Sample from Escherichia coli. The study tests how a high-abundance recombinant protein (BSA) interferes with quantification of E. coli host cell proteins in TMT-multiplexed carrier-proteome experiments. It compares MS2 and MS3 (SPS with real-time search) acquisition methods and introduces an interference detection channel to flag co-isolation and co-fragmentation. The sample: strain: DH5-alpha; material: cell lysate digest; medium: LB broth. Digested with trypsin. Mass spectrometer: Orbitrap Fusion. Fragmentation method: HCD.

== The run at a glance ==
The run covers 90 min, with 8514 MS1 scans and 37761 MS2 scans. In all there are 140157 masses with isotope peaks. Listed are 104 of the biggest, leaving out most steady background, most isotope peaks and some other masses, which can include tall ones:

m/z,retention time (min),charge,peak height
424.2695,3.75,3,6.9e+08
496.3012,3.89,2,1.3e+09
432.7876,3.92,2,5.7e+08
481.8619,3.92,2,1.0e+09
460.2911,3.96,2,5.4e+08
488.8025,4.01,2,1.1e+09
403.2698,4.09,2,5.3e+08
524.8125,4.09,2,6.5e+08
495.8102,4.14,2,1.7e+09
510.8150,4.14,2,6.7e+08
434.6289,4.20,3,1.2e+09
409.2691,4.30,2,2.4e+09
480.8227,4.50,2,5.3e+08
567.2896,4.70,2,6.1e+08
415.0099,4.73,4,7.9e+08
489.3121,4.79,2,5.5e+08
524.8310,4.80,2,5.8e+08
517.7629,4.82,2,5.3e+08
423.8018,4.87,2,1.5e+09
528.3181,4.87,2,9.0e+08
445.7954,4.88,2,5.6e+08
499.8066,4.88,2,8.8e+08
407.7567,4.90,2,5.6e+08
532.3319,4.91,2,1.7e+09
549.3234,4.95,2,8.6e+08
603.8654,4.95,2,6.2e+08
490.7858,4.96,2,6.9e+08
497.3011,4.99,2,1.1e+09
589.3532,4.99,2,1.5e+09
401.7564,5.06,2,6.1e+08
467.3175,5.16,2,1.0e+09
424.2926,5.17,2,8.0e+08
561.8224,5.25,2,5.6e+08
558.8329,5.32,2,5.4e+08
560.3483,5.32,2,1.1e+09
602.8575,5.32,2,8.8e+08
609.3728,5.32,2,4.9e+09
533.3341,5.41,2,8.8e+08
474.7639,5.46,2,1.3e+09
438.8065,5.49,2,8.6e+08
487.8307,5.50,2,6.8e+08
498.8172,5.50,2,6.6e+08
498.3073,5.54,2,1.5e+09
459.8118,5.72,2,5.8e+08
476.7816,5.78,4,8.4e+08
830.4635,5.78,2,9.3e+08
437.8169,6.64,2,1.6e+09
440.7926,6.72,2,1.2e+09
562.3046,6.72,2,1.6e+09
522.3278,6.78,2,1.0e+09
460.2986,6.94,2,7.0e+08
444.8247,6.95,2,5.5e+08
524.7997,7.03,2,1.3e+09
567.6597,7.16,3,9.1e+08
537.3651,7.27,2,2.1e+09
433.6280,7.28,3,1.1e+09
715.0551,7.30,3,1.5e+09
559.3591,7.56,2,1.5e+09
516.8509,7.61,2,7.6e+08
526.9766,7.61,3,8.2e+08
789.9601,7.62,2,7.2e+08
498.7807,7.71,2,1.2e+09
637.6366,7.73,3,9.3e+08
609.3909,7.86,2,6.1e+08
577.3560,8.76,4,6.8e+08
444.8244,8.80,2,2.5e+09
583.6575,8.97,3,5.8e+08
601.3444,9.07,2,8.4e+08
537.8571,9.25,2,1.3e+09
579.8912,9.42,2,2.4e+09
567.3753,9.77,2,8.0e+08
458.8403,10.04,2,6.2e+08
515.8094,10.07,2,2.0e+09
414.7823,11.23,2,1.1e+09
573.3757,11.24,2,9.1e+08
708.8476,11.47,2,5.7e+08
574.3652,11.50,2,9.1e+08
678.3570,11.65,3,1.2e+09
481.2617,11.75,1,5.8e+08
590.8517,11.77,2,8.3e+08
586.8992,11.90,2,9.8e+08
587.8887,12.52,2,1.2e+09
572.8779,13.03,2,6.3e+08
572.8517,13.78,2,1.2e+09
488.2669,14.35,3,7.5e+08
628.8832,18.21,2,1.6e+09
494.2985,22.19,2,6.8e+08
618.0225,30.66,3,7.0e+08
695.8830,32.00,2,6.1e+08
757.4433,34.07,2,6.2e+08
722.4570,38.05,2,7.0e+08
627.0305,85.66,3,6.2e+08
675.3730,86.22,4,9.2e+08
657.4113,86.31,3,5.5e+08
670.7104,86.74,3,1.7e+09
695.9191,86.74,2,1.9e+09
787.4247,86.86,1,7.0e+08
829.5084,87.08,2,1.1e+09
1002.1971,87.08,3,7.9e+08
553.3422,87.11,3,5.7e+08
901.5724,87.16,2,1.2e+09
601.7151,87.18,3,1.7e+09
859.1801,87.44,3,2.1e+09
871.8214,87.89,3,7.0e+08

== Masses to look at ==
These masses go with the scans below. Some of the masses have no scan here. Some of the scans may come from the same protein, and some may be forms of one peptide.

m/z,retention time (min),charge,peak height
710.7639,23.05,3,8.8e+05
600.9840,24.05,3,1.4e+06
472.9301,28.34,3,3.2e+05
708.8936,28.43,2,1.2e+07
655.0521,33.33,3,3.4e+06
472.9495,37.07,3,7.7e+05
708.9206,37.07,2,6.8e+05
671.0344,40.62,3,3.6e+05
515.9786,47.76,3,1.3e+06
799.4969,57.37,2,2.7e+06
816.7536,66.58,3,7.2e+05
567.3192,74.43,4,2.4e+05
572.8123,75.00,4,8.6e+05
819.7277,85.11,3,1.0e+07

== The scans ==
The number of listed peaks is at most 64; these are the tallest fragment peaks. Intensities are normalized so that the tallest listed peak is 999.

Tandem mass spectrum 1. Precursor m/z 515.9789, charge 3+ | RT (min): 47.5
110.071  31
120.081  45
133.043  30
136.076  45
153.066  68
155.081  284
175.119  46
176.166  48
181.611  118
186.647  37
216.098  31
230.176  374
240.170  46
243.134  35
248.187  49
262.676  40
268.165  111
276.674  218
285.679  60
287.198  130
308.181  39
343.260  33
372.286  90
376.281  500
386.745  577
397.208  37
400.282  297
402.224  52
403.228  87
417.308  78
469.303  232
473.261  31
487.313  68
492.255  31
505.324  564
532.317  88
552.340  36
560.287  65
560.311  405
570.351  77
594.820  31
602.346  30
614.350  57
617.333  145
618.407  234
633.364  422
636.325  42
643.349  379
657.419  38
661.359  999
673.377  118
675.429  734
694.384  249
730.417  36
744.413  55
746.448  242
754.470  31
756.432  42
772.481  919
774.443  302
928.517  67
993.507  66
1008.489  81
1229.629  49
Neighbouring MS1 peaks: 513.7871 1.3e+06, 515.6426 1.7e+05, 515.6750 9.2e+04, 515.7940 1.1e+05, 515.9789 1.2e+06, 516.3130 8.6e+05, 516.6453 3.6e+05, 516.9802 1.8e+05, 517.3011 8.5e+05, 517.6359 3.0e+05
Sequence: (+229.16)-GLC(+57.02)TLPGLEK(+229.16) - confident
Source protein: Riboflavin biosynthesis protein RibD (ribD, P25539)
Fragment ions:
110.071  31 "?"
120.081  45 "?"
133.043  30 "Imm-C(cam)"
136.076  45 "?"
153.066  68 "?"
155.081  284 "internal PG"
175.119  46 "?"
176.166  48 "?"
181.611  118 "?"
186.647  37 "?"
216.098  31 "?"
230.176  374 "?"
240.170  46 "?"
243.134  35 "internal LE"
248.187  49 "?"
262.676  40 "?"
268.165  111 "internal LPG"
276.674  218 "?"
285.679  60 "?"
287.198  130 "b1"
308.181  39 "?"
343.260  33 "?"
372.286  90 "a2"
376.281  500 "y1"
386.745  577 "y5++"
397.208  37 "internal PGLE"
400.282  297 "b2"
402.224  52 "?"
403.228  87 "?"
417.308  78 "?"
469.303  232 "?"
473.261  31 "?"
487.313  68 "y2-H2O"
492.255  31 "?"
505.324  564 "y2"
532.317  88 "a3"
552.340  36 "?"
560.287  65 "?"
560.311  405 "b3"
570.351  77 "?"
594.820  31 "?"
602.346  30 "?"
614.350  57 "?"
617.333  145 "?"
618.407  234 "y3"
633.364  422 "a4"
636.325  42 "?"
643.349  379 "b4-H2O"
657.419  38 "y4-H2O"
661.359  999 "b4"
673.377  118 "?"
675.429  734 "y4"
694.384  249 "?"
730.417  36 "?"
744.413  55 "?"
746.448  242 "a5"
754.470  31 "y5-H2O"
756.432  42 "b5-H2O"
772.481  919 "y5"
774.443  302 "b5"
928.517  67 "b7"
993.507  66 "?"
1008.489  81 "?"
1229.629  49 "?"

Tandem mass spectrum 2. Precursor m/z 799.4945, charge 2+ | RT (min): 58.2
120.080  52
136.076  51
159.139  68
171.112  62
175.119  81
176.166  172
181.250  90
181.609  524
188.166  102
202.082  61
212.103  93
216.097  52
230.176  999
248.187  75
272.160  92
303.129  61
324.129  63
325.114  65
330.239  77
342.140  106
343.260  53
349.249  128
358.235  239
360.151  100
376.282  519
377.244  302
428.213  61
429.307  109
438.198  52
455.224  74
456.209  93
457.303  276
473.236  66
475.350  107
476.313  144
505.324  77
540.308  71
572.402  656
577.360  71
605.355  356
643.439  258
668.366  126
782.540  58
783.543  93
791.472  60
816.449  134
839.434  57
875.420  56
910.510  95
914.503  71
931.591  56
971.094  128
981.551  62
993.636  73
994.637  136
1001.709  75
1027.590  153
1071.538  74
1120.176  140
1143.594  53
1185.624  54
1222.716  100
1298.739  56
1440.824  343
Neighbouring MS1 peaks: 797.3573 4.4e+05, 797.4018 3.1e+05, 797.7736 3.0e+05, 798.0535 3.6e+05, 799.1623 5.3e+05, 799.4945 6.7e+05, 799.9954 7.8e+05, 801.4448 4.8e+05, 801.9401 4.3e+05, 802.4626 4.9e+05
Sequence: (+229.16)-FVEPNPIPVK(+229.16) - confident
Source protein: 4-hydroxy-tetrahydrodipicolinate synthase (dapA, P63944)
Fragment ions:
120.080  52 "Imm-F"
136.076  51 "?"
159.139  68 "?"
171.112  62 "?"
175.119  81 "?"
176.166  172 "?"
181.250  90 "?"
181.609  524 "?"
188.166  102 "?"
202.082  61 "?"
212.103  93 "?"
216.097  52 "?"
230.176  999 "?"
248.187  75 "?"
272.160  92 "?"
303.129  61 "?"
324.129  63 "?"
325.114  65 "?"
330.239  77 "?"
342.140  106 "?"
343.260  53 "?"
349.249  128 "a1"
358.235  239 "?"
360.151  100 "?"
376.282  519 "y1"
377.244  302 "b1"
428.213  61 "?"
429.307  109 "?"
438.198  52 "?"
455.224  74 "?"
456.209  93 "?"
457.303  276 "?"
473.236  66 "?"
475.350  107 "y2"
476.313  144 "b2"
505.324  77 "?"
540.308  71 "?"
572.402  656 "y3"
577.360  71 "a3"
605.355  356 "b3"
643.439  258 "?"
668.366  126 "?"
782.540  58 "y5"
783.543  93 "?"
791.472  60 "?"
816.449  134 "b5"
839.434  57 "?"
875.420  56 "?"
910.510  95 "?"
914.503  71 "?"
931.591  56 "?"
971.094  128 "?"
981.551  62 "?"
993.636  73 "y7"
994.637  136 "?"
1001.709  75 "?"
1027.590  153 "?"
1071.538  74 "?"
1120.176  140 "?"
1143.594  53 "?"
1185.624  54 "?"
1222.716  100 "b9"
1298.739  56 "?"
1440.824  343 "?"

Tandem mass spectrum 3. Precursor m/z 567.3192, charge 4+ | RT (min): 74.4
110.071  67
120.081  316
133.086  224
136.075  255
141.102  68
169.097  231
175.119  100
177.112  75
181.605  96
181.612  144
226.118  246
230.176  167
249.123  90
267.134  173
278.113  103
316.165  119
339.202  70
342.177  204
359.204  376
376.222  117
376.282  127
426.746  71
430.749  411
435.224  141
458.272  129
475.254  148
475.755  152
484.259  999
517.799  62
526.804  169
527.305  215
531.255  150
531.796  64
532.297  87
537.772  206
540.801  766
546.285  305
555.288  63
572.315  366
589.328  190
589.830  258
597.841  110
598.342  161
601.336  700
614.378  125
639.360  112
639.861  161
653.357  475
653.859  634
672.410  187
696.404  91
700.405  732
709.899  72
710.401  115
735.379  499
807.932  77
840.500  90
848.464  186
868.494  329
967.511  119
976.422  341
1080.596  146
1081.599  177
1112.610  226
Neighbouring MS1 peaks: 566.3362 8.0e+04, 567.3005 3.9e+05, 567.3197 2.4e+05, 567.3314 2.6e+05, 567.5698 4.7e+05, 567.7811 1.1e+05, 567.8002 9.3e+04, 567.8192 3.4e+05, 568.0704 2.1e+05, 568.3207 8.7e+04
Sequence: (+229.16)-AIAEHTDLPQILYNVPSR - confident
Source protein: 4-hydroxy-tetrahydrodipicolinate synthase (dapA, P63944)
Fragment ions:
110.071  67 "Imm-H"
120.081  316 "?"
133.086  224 "?"
136.075  255 "Imm-Y"
141.102  68 "?"
169.097  231 "?"
175.119  100 "y1"
177.112  75 "?"
181.605  96 "?"
181.612  144 "?"
226.118  246 "?"
230.176  167 "?"
249.123  90 "?"
267.134  173 "?"
278.113  103 "?"
316.165  119 "?"
339.202  70 "internal LPQ"
342.177  204 "y3-NH3"
359.204  376 "y3"
376.222  117 "b5++"
376.282  127 "?"
426.746  71 "b6++"
430.749  411 "?"
435.224  141 "?"
458.272  129 "y4"
475.254  148 "b7-H2O++"
475.755  152 "b7-H2O++ isotope"
484.259  999 "b7++"
517.799  62 "?"
526.804  169 "?"
527.305  215 "?"
531.255  150 "?"
531.796  64 "b8-H2O++"
532.297  87 "?"
537.772  206 "?"
540.801  766 "b8++"
546.285  305 "?"
555.288  63 "y5-NH3"
572.315  366 "y5"
589.328  190 "b9++"
589.830  258 "b9++ isotope"
597.841  110 "?"
598.342  161 "?"
601.336  700 "?"
614.378  125 "b4"
639.360  112 "?"
639.861  161 "?"
653.357  475 "b10++"
653.859  634 "b10++ isotope"
672.410  187 "?"
696.404  91 "?"
700.405  732 "?"
709.899  72 "b11++"
710.401  115 "b11++ isotope"
735.379  499 "y6"
807.932  77 "?"
840.500  90 "?"
848.464  186 "y7"
868.494  329 "?"
967.511  119 "b7"
976.422  341 "?"
1080.596  146 "b8"
1081.599  177 "b8 isotope"
1112.610  226 "?"

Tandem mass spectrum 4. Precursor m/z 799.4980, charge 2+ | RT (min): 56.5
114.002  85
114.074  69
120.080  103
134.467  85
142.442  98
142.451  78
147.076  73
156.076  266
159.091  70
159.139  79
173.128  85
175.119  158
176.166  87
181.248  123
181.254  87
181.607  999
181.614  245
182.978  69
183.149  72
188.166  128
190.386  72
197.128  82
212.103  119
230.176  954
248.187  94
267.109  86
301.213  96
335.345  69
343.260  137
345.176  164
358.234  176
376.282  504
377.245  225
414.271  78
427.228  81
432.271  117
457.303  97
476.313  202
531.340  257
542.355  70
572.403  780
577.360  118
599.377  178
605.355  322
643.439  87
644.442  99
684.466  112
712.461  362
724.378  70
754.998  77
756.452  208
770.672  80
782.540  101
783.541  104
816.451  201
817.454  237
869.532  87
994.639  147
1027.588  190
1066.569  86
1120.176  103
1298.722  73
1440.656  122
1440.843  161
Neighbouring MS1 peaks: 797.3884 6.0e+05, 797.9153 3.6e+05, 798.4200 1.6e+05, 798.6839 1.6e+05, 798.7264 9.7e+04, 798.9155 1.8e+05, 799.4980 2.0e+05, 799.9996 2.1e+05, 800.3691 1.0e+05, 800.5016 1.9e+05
Same precursor as scan 2, but 2 min earlier. The peaks in common include that scan's b1, b2, b3, b5, y1, y3 and y5.
Sequence: (+229.16)-FVEPNPIPVK(+229.16) - confident
Source protein: 4-hydroxy-tetrahydrodipicolinate synthase (dapA, P63944)
Fragment ions:
114.002  85 "?"
114.074  69 "?"
120.080  103 "Imm-F"
134.467  85 "?"
142.442  98 "?"
142.451  78 "?"
147.076  73 "?"
156.076  266 "?"
159.091  70 "?"
159.139  79 "?"
173.128  85 "?"
175.119  158 "?"
176.166  87 "?"
181.248  123 "?"
181.254  87 "?"
181.607  999 "?"
181.614  245 "?"
182.978  69 "?"
183.149  72 "?"
188.166  128 "?"
190.386  72 "?"
197.128  82 "?"
212.103  119 "?"
230.176  954 "?"
248.187  94 "?"
267.109  86 "?"
301.213  96 "?"
335.345  69 "?"
343.260  137 "?"
345.176  164 "?"
358.234  176 "?"
376.282  504 "y1"
377.245  225 "b1"
414.271  78 "?"
427.228  81 "?"
432.271  117 "?"
457.303  97 "?"
476.313  202 "b2"
531.340  257 "?"
542.355  70 "?"
572.403  780 "y3"
577.360  118 "a3"
599.377  178 "?"
605.355  322 "b3"
643.439  87 "?"
644.442  99 "?"
684.466  112 "?"
712.461  362 "?"
724.378  70 "?"
754.998  77 "?"
756.452  208 "?"
770.672  80 "?"
782.540  101 "y5"
783.541  104 "?"
816.451  201 "b5"
817.454  237 "?"
869.532  87 "?"
994.639  147 "?"
1027.588  190 "?"
1066.569  86 "?"
1120.176  103 "?"
1298.722  73 "?"
1440.656  122 "?"
1440.843  161 "?"

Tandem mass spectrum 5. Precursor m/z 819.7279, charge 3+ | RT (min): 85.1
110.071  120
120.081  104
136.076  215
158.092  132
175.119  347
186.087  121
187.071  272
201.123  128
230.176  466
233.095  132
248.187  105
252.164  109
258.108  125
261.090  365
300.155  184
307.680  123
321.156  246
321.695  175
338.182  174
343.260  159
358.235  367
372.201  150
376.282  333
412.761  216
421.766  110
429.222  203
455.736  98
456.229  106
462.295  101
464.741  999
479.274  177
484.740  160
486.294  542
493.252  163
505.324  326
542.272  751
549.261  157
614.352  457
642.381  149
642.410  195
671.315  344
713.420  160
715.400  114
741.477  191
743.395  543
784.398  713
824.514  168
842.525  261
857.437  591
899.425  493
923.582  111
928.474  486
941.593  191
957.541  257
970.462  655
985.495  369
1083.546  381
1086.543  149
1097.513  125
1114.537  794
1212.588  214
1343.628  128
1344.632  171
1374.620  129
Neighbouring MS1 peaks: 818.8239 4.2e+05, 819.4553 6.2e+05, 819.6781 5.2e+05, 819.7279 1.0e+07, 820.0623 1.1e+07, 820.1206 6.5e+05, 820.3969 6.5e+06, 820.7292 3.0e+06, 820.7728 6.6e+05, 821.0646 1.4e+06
Sequence: (+229.16)-QQQENAGEMELADLEGFYR - confident
Source protein: Arginine--tRNA ligase (argS, Q8XCH2)
Fragment ions:
110.071  120 "?"
120.081  104 "Imm-F"
136.076  215 "Imm-Y"
158.092  132 "y1-NH3"
175.119  347 "y1"
186.087  121 "internal NA"
187.071  272 "internal GE"
201.123  128 "?"
230.176  466 "?"
233.095  132 "internal EM-CO"
248.187  105 "?"
252.164  109 "?"
258.108  125 "internal QE"
261.090  365 "internal EM"
300.155  184 "internal LAD"
307.680  123 "?"
321.156  246 "y2-NH3"
321.695  175 "?"
338.182  174 "y2"
343.260  159 "?"
358.235  367 "?"
372.201  150 "?"
376.282  333 "?"
412.761  216 "?"
421.766  110 "?"
429.222  203 "?"
455.736  98 "?"
456.229  106 "?"
462.295  101 "?"
464.741  999 "?"
479.274  177 "?"
484.740  160 "?"
486.294  542 "b2"
493.252  163 "?"
505.324  326 "?"
542.272  751 "y4"
549.261  157 "?"
614.352  457 "b3"
642.381  149 "?"
642.410  195 "?"
671.315  344 "y5"
713.420  160 "?"
715.400  114 "?"
741.477  191 "?"
743.395  543 "b4"
784.398  713 "y6"
824.514  168 "?"
842.525  261 "?"
857.437  591 "b5"
899.425  493 "y7"
923.582  111 "?"
928.474  486 "b6"
941.593  191 "?"
957.541  257 "?"
970.462  655 "y8"
985.495  369 "b7"
1083.546  381 "y9"
1086.543  149 "a8"
1097.513  125 "b8-NH3"
1114.537  794 "b8"
1212.588  214 "y10"
1343.628  128 "y11"
1344.632  171 "y11 isotope"
1374.620  129 "b10"

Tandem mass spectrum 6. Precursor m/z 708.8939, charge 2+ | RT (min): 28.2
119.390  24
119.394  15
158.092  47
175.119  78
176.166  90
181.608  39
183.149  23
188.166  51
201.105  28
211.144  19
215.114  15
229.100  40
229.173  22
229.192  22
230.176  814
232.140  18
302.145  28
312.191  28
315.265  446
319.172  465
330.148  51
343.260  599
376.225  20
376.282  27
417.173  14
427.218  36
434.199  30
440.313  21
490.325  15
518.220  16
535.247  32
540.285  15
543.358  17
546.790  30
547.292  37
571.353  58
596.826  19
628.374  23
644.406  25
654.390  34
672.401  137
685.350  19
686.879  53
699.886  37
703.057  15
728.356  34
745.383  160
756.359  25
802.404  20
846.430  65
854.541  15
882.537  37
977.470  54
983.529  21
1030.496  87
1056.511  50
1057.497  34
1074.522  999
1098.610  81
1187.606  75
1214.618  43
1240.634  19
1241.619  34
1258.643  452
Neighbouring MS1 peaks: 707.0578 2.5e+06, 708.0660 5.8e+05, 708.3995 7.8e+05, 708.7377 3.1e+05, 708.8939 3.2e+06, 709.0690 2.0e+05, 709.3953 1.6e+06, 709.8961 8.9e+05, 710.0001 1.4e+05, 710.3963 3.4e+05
Sequence: (+229.16)-LPMTPITDSGR - confident
Source protein: 4-hydroxy-tetrahydrodipicolinate synthase (dapA, P63944)
Fragment ions:
119.390  24 "?"
119.394  15 "?"
158.092  47 "y1-NH3"
175.119  78 "y1"
176.166  90 "?"
181.608  39 "?"
183.149  23 "internal PI-CO"
188.166  51 "?"
201.105  28 "internal PM-CO"
211.144  19 "internal PI"
215.114  15 "y2-NH3"
229.100  40 "internal PM"
229.173  22 "?"
229.192  22 "?"
230.176  814 "?"
232.140  18 "y2"
302.145  28 "y3-NH3"
312.191  28 "internal TPI"
315.265  446 "?"
319.172  465 "y3"
330.148  51 "internal PMT"
343.260  599 "?"
376.225  20 "?"
376.282  27 "?"
417.173  14 "y4-NH3"
427.218  36 "internal PITD"
434.199  30 "y4"
440.313  21 "?"
490.325  15 "?"
518.220  16 "y5-NH3"
535.247  32 "y5"
540.285  15 "internal PMTPI"
543.358  17 "?"
546.790  30 "?"
547.292  37 "?"
571.353  58 "?"
596.826  19 "?"
628.374  23 "?"
644.406  25 "?"
654.390  34 "b4-H2O"
672.401  137 "b4"
685.350  19 "?"
686.879  53 "?"
699.886  37 "precursor-H2O++"
703.057  15 "?"
728.356  34 "y7-NH3"
745.383  160 "y7"
756.359  25 "?"
802.404  20 "?"
846.430  65 "y8"
854.541  15 "a6"
882.537  37 "b6"
977.470  54 "y9"
983.529  21 "?"
1030.496  87 "?"
1056.511  50 "y10-H2O"
1057.497  34 "y10-NH3"
1074.522  999 "y10"
1098.610  81 "b8"
1187.606  75 "?"
1214.618  43 "?"
1240.634  19 "?"
1241.619  34 "?"
1258.643  452 "?"

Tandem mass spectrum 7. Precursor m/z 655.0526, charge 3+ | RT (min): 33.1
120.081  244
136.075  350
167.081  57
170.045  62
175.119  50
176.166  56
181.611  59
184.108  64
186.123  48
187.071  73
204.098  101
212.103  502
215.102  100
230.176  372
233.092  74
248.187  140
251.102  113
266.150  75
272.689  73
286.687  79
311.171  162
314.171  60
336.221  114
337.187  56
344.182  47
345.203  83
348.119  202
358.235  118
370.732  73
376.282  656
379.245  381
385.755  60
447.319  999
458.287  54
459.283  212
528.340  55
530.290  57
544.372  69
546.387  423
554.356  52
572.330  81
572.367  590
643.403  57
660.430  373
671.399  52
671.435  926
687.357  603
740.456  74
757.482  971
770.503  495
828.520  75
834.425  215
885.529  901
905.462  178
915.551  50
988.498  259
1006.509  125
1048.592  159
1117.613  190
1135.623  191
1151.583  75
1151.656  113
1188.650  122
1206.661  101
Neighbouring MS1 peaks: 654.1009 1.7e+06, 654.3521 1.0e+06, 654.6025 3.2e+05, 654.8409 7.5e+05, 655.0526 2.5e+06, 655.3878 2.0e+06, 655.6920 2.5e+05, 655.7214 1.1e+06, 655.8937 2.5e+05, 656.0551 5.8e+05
Sequence: (+229.16)-QTIVVDYSAPNVAK(+229.16) - confident
Source protein: Arginine--tRNA ligase (argS, Q8XCH2)
Fragment ions:
120.081  244 "?"
136.075  350 "Imm-Y"
167.081  57 "?"
170.045  62 "?"
175.119  50 "?"
176.166  56 "?"
181.611  59 "?"
184.108  64 "internal PN-CO"
186.123  48 "?"
187.071  73 "?"
204.098  101 "?"
212.103  502 "internal PN"
215.102  100 "internal VD"
230.176  372 "?"
233.092  74 "internal YS-H2O"
248.187  140 "?"
251.102  113 "internal YS"
266.150  75 "?"
272.689  73 "?"
286.687  79 "?"
311.171  162 "internal PNV"
314.171  60 "internal VVD"
336.221  114 "?"
337.187  56 "?"
344.182  47 "?"
345.203  83 "?"
348.119  202 "?"
358.235  118 "b1"
370.732  73 "y5-NH3++"
376.282  656 "y1"
379.245  381 "y5++"
385.755  60 "?"
447.319  999 "y2"
458.287  54 "y7++"
459.283  212 "b2"
528.340  55 "?"
530.290  57 "?"
544.372  69 "a3"
546.387  423 "y3"
554.356  52 "b3-H2O"
572.330  81 "?"
572.367  590 "b3"
643.403  57 "y4-NH3"
660.430  373 "y4"
671.399  52 "?"
671.435  926 "b4"
687.357  603 "?"
740.456  74 "y5-NH3"
757.482  971 "y5"
770.503  495 "b5"
828.520  75 "y6"
834.425  215 "?"
885.529  901 "b6"
905.462  178 "?"
915.551  50 "y7"
988.498  259 "?"
1006.509  125 "?"
1048.592  159 "b7"
1117.613  190 "b8-H2O"
1135.623  191 "b8"
1151.583  75 "?"
1151.656  113 "?"
1188.650  122 "b9-H2O"
1206.661  101 "b9"

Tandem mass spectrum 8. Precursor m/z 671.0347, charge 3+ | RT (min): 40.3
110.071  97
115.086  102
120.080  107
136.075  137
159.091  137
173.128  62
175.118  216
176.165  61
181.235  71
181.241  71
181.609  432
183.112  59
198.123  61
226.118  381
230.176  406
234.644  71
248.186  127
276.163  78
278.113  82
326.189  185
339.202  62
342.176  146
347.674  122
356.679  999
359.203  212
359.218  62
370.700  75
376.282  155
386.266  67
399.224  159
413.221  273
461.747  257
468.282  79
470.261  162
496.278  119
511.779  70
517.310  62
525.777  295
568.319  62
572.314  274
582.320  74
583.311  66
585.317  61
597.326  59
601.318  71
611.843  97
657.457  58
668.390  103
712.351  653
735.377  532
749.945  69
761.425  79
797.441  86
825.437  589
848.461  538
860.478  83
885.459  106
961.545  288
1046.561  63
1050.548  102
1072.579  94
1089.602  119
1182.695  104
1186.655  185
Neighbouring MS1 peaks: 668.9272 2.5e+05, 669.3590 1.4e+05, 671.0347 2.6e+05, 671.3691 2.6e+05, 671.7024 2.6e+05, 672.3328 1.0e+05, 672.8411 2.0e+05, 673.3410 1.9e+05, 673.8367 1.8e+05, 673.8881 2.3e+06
Relative to scan 3, this peptide measures about 255.17 Da lighter. Shared peaks include scan 3's y1, y3, y5, y6 and y7. Shifted by that mass, divided by the ion's charge: that scan's b4 to 359.22 (b1 here), b7 to 712.35 (b4 here), b7++ to 356.68 (b4++ here), b8 to 825.44 (b5 here), b8++ to 413.22 (b5++ here).
Sequence: (+229.16)-EHTDLPQILYNVPSR - confident
Source protein: 4-hydroxy-tetrahydrodipicolinate synthase (dapA, P63944)
Fragment ions:
110.071  97 "Imm-H"
115.086  102 "?"
120.080  107 "?"
136.075  137 "Imm-Y"
159.091  137 "?"
173.128  62 "?"
175.118  216 "y1"
176.165  61 "?"
181.235  71 "?"
181.241  71 "?"
181.609  432 "?"
183.112  59 "?"
198.123  61 "internal PQ-CO"
226.118  381 "internal PQ"
230.176  406 "?"
234.644  71 "?"
248.186  127 "?"
276.163  78 "?"
278.113  82 "internal YN"
326.189  185 "?"
339.202  62 "internal LPQ"
342.176  146 "y3-NH3"
347.674  122 "b4-H2O++"
356.679  999 "b4++"
359.203  212 "y3"
359.218  62 "b1"
370.700  75 "?"
376.282  155 "?"
386.266  67 "?"
399.224  159 "?"
413.221  273 "b5++"
461.747  257 "b6++"
468.282  79 "a2"
470.261  162 "?"
496.278  119 "b2"
511.779  70 "?"
517.310  62 "?"
525.777  295 "b7++"
568.319  62 "?"
572.314  274 "y5"
582.320  74 "b8++"
583.311  66 "?"
585.317  61 "y10-NH3++"
597.326  59 "b3"
601.318  71 "?"
611.843  97 "?"
657.457  58 "?"
668.390  103 "?"
712.351  653 "b4"
735.377  532 "y6"
749.945  69 "?"
761.425  79 "?"
797.441  86 "a5"
825.437  589 "b5"
848.461  538 "y7"
860.478  83 "?"
885.459  106 "?"
961.545  288 "y8"
1046.561  63 "?"
1050.548  102 "b7"
1072.579  94 "y9-NH3"
1089.602  119 "y9"
1182.695  104 "?"
1186.655  185 "y10"

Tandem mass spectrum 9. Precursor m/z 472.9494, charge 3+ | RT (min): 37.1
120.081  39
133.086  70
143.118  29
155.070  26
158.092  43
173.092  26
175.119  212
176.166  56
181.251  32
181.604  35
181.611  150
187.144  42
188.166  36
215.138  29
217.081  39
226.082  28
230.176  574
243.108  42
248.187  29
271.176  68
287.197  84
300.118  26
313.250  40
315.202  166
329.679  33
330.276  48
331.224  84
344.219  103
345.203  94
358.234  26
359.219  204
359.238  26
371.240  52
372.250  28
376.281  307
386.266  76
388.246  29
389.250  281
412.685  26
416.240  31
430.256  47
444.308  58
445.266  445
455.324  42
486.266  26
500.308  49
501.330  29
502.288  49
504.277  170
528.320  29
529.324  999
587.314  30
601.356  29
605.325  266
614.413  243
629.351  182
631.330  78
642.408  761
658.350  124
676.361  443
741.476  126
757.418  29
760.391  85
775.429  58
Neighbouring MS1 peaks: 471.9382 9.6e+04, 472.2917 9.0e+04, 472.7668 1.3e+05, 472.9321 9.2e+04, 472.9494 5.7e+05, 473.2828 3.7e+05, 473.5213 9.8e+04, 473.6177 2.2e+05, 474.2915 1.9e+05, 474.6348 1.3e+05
Sequence: (+229.16)-ELGLVATDTLR - confident
Source protein: 4-hydroxy-tetrahydrodipicolinate synthase (dapA, P63944)
Fragment ions:
120.081  39 "?"
133.086  70 "?"
143.118  29 "?"
155.070  26 "?"
158.092  43 "y1-NH3"
173.092  26 "internal AT"
175.119  212 "y1"
176.166  56 "?"
181.251  32 "?"
181.604  35 "?"
181.611  150 "?"
187.144  42 "internal TL-CO"
188.166  36 "?"
215.138  29 "internal TL"
217.081  39 "internal TD"
226.082  28 "?"
230.176  574 "?"
243.108  42 "?"
248.187  29 "?"
271.176  68 "y2-NH3"
287.197  84 "?"
300.118  26 "?"
313.250  40 "?"
315.202  166 "?"
329.679  33 "y6-H2O++"
330.276  48 "?"
331.224  84 "?"
344.219  103 "?"
345.203  94 "?"
358.234  26 "?"
359.219  204 "?"
359.238  26 "?"
371.240  52 "y3-H2O"
372.250  28 "?"
376.281  307 "?"
386.266  76 "?"
388.246  29 "?"
389.250  281 "y3"
412.685  26 "?"
416.240  31 "?"
430.256  47 "?"
444.308  58 "?"
445.266  445 "?"
455.324  42 "?"
486.266  26 "y4-H2O"
500.308  49 "?"
501.330  29 "?"
502.288  49 "?"
504.277  170 "y4"
528.320  29 "?"
529.324  999 "?"
587.314  30 "y5-H2O"
601.356  29 "?"
605.325  266 "y5"
614.413  243 "?"
629.351  182 "?"
631.330  78 "?"
642.408  761 "b4"
658.350  124 "y6-H2O"
676.361  443 "y6"
741.476  126 "b5"
757.418  29 "y7-H2O"
760.391  85 "?"
775.429  58 "y7"

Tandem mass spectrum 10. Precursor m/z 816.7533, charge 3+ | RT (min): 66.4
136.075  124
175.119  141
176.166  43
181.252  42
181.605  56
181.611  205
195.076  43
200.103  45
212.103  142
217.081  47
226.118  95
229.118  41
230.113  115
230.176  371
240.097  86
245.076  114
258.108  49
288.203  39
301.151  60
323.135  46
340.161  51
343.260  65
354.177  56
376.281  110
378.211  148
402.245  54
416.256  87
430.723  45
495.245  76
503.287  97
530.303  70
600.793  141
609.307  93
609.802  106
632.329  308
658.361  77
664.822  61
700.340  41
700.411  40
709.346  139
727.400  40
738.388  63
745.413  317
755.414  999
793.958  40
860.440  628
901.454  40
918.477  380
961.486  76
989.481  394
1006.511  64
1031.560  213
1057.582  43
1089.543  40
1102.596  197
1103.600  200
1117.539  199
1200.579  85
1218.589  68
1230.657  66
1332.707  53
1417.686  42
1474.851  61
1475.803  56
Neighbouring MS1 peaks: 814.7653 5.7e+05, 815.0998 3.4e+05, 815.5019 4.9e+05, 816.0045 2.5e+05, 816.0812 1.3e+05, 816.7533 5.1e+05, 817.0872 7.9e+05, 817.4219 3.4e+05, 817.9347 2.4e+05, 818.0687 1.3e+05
Sequence: (+229.16)-WSELDEQTQALYPQQNLR - confident
Source protein: Riboflavin biosynthesis protein RibD (ribD, P25539)
Fragment ions:
136.075  124 "Imm-Y"
175.119  141 "y1"
176.166  43 "?"
181.252  42 "?"
181.605  56 "?"
181.611  205 "?"
195.076  43 "?"
200.103  45 "internal QA"
212.103  142 "internal QT-H2O"
217.081  47 "internal SE"
226.118  95 "internal PQ"
229.118  41 "internal LD"
230.113  115 "internal QT"
230.176  371 "?"
240.097  86 "internal EQ-H2O"
245.076  114 "internal DE"
258.108  49 "internal EQ"
288.203  39 "y2"
301.151  60 "internal TQA"
323.135  46 "?"
340.161  51 "?"
343.260  65 "?"
354.177  56 "internal PQQ"
376.281  110 "?"
378.211  148 "y6++"
402.245  54 "y3"
416.256  87 "b1"
430.723  45 "?"
495.245  76 "?"
503.287  97 "b2"
530.303  70 "y4"
600.793  141 "?"
609.307  93 "?"
609.802  106 "?"
632.329  308 "b3"
658.361  77 "y5"
664.822  61 "?"
700.340  41 "?"
700.411  40 "?"
709.346  139 "?"
727.400  40 "b4-H2O"
738.388  63 "y6-NH3"
745.413  317 "b4"
755.414  999 "y6"
793.958  40 "?"
860.440  628 "b5"
901.454  40 "y7-NH3"
918.477  380 "y7"
961.486  76 "a6"
989.481  394 "b6"
1006.511  64 "?"
1031.560  213 "y8"
1057.582  43 "?"
1089.543  40 "a7"
1102.596  197 "y9"
1103.600  200 "y9 isotope"
1117.539  199 "b7"
1200.579  85 "b8-H2O"
1218.589  68 "b8"
1230.657  66 "y10"
1332.707  53 "?"
1417.686  42 "b10"
1474.851  61 "?"
1475.803  56 "?"

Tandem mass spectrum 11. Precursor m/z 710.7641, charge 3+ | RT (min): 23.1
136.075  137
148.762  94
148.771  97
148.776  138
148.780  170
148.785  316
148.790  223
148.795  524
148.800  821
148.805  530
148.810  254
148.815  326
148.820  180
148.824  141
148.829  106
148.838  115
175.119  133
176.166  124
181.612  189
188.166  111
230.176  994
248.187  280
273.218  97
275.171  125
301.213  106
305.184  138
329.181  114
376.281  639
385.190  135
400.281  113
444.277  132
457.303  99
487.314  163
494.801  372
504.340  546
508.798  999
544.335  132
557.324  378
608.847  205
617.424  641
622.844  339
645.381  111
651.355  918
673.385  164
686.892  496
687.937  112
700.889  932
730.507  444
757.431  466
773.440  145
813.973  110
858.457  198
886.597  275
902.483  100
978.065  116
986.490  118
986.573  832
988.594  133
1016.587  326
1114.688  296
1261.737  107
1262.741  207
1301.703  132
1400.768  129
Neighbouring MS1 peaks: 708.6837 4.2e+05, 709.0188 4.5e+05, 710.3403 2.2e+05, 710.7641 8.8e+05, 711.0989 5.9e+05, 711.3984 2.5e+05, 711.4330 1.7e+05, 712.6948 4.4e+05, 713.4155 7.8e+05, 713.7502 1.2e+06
Sequence: (+229.16)-NK(+229.16)EGEPMGVIIQK(+229.16) - confident
Source protein: Arginine--tRNA ligase (argS, Q8XCH2)
Fragment ions:
136.075  137 "?"
148.762  94 "?"
148.771  97 "?"
148.776  138 "?"
148.780  170 "?"
148.785  316 "?"
148.790  223 "?"
148.795  524 "?"
148.800  821 "?"
148.805  530 "?"
148.810  254 "?"
148.815  326 "?"
148.820  180 "?"
148.824  141 "?"
148.829  106 "?"
148.838  115 "?"
175.119  133 "?"
176.166  124 "?"
181.612  189 "?"
188.166  111 "?"
230.176  994 "?"
248.187  280 "?"
273.218  97 "?"
275.171  125 "?"
301.213  106 "?"
305.184  138 "?"
329.181  114 "?"
376.281  639 "y1"
385.190  135 "?"
400.281  113 "?"
444.277  132 "b4++"
457.303  99 "?"
487.314  163 "y2-NH3"
494.801  372 "?"
504.340  546 "y2"
508.798  999 "b5++"
544.335  132 "internal K(+229.16)EG"
557.324  378 "b6++"
608.847  205 "?"
617.424  641 "y3"
622.844  339 "b7++"
645.381  111 "?"
651.355  918 "b8++"
673.385  164 "?"
686.892  496 "?"
687.937  112 "?"
700.889  932 "b9++"
730.507  444 "y4"
757.431  466 "b10++"
773.440  145 "?"
813.973  110 "b11++"
858.457  198 "?"
886.597  275 "y6"
902.483  100 "?"
978.065  116 "?"
986.490  118 "?"
986.573  832 "?"
988.594  133 "a5"
1016.587  326 "b5"
1114.688  296 "y8"
1261.737  107 "?"
1262.741  207 "?"
1301.703  132 "b8"
1400.768  129 "b9"

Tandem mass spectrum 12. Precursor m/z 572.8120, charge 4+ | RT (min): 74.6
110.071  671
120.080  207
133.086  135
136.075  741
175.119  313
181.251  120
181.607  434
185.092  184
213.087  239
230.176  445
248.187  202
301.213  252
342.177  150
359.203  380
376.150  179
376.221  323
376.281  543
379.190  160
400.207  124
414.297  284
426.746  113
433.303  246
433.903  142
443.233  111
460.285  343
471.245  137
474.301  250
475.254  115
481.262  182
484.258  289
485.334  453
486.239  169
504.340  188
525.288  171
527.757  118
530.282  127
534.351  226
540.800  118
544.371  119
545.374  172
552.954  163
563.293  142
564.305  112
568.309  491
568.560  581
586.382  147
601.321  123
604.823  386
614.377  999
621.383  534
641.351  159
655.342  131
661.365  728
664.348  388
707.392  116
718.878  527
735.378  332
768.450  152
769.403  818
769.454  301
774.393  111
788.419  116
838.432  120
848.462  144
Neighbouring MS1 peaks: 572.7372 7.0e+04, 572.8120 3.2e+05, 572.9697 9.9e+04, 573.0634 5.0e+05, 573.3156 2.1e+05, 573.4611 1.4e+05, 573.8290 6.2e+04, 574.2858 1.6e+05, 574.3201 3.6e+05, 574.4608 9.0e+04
Sequence: unidentified

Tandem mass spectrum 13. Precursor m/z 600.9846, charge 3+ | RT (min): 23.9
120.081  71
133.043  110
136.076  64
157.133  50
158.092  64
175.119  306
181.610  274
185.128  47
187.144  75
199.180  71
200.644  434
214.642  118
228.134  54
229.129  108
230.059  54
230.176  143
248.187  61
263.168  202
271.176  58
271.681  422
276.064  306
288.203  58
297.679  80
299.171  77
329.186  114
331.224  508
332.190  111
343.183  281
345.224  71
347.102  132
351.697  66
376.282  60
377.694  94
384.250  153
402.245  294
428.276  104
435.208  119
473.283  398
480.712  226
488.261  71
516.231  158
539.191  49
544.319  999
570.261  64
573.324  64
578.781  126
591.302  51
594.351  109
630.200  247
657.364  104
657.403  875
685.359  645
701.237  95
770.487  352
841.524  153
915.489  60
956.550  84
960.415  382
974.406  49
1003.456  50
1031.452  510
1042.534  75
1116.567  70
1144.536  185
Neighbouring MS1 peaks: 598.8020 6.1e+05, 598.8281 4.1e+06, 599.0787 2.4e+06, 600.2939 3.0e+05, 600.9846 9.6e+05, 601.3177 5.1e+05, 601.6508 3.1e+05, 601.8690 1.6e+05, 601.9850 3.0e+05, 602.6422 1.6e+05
Sequence: (+229.16)-TPPC(+57.02)C(+57.02)DALIAAGVAR - confident
Source protein: Riboflavin biosynthesis protein RibD (ribD, P25539)
Fragment ions:
120.081  71 "?"
133.043  110 "Imm-C(cam)"
136.076  64 "?"
157.133  50 "internal AL-CO"
158.092  64 "y1-NH3"
175.119  306 "y1"
181.610  274 "?"
185.128  47 "internal AL"
187.144  75 "?"
199.180  71 "?"
200.644  434 "?"
214.642  118 "?"
228.134  54 "internal AGV"
229.129  108 "y2-NH3"
230.059  54 "?"
230.176  143 "?"
248.187  61 "?"
263.168  202 "?"
271.176  58 "?"
271.681  422 "?"
276.064  306 "internal C(+57.02)D"
288.203  58 "?"
297.679  80 "?"
299.171  77 "internal AAGV"
329.186  114 "?"
331.224  508 "?"
332.190  111 "?"
343.183  281 "?"
345.224  71 "y3"
347.102  132 "internal C(+57.02)DA"
351.697  66 "?"
376.282  60 "?"
377.694  94 "?"
384.250  153 "?"
402.245  294 "y4"
428.276  104 "?"
435.208  119 "?"
473.283  398 "y5"
480.712  226 "?"
488.261  71 "?"
516.231  158 "?"
539.191  49 "?"
544.319  999 "y6"
570.261  64 "?"
573.324  64 "?"
578.781  126 "?"
591.302  51 "?"
594.351  109 "?"
630.200  247 "internal PPC(+57.02)C(+57.02)D"
657.364  104 "?"
657.403  875 "y7"
685.359  645 "b4"
701.237  95 "internal PPC(+57.02)C(+57.02)DA"
770.487  352 "y8"
841.524  153 "y9"
915.489  60 "?"
956.550  84 "y10"
960.415  382 "b6"
974.406  49 "?"
1003.456  50 "a7"
1031.452  510 "b7"
1042.534  75 "?"
1116.567  70 "?"
1144.536  185 "b8"

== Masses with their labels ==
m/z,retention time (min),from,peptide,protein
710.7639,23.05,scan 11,(+229.16)-NK(+229.16)EGEPMGVIIQK(+229.16),argS
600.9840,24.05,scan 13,(+229.16)-TPPC(+57.02)C(+57.02)DALIAAGVAR,ribD
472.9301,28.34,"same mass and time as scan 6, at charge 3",(+229.16)-LPMTPITDSGR,dapA
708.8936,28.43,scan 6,(+229.16)-LPMTPITDSGR,dapA
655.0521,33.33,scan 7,(+229.16)-QTIVVDYSAPNVAK(+229.16),argS
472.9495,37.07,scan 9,(+229.16)-ELGLVATDTLR,dapA
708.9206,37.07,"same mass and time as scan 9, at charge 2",(+229.16)-ELGLVATDTLR,dapA
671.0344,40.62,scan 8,(+229.16)-EHTDLPQILYNVPSR,dapA
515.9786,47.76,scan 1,(+229.16)-GLC(+57.02)TLPGLEK(+229.16),ribD
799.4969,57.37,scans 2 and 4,(+229.16)-FVEPNPIPVK(+229.16),dapA
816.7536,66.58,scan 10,(+229.16)-WSELDEQTQALYPQQNLR,ribD
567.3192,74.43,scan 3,(+229.16)-AIAEHTDLPQILYNVPSR,dapA
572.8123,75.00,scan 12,unlabelled,-
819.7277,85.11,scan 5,(+229.16)-QQQENAGEMELADLEGFYR,argS

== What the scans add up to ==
- Scans 1, 10 and 13: 3 peptides of Riboflavin biosynthesis protein RibD (ribD, P25539). These scans cover residues 81-95, 208-225 and 332-341 of its 367 residues.
- Scans 2, 3, 4, 6, 8 and 9: 5 peptides of 4-hydroxy-tetrahydrodipicolinate synthase (dapA, P63944). These scans cover residues 121-138, 244-253 and 258-279 of its 292 residues.
- Scans 5, 7 and 11: 3 peptides of Arginine--tRNA ligase (argS, Q8XCH2). These scans cover residues 113-126, 176-194 and 294-306 of its 577 residues.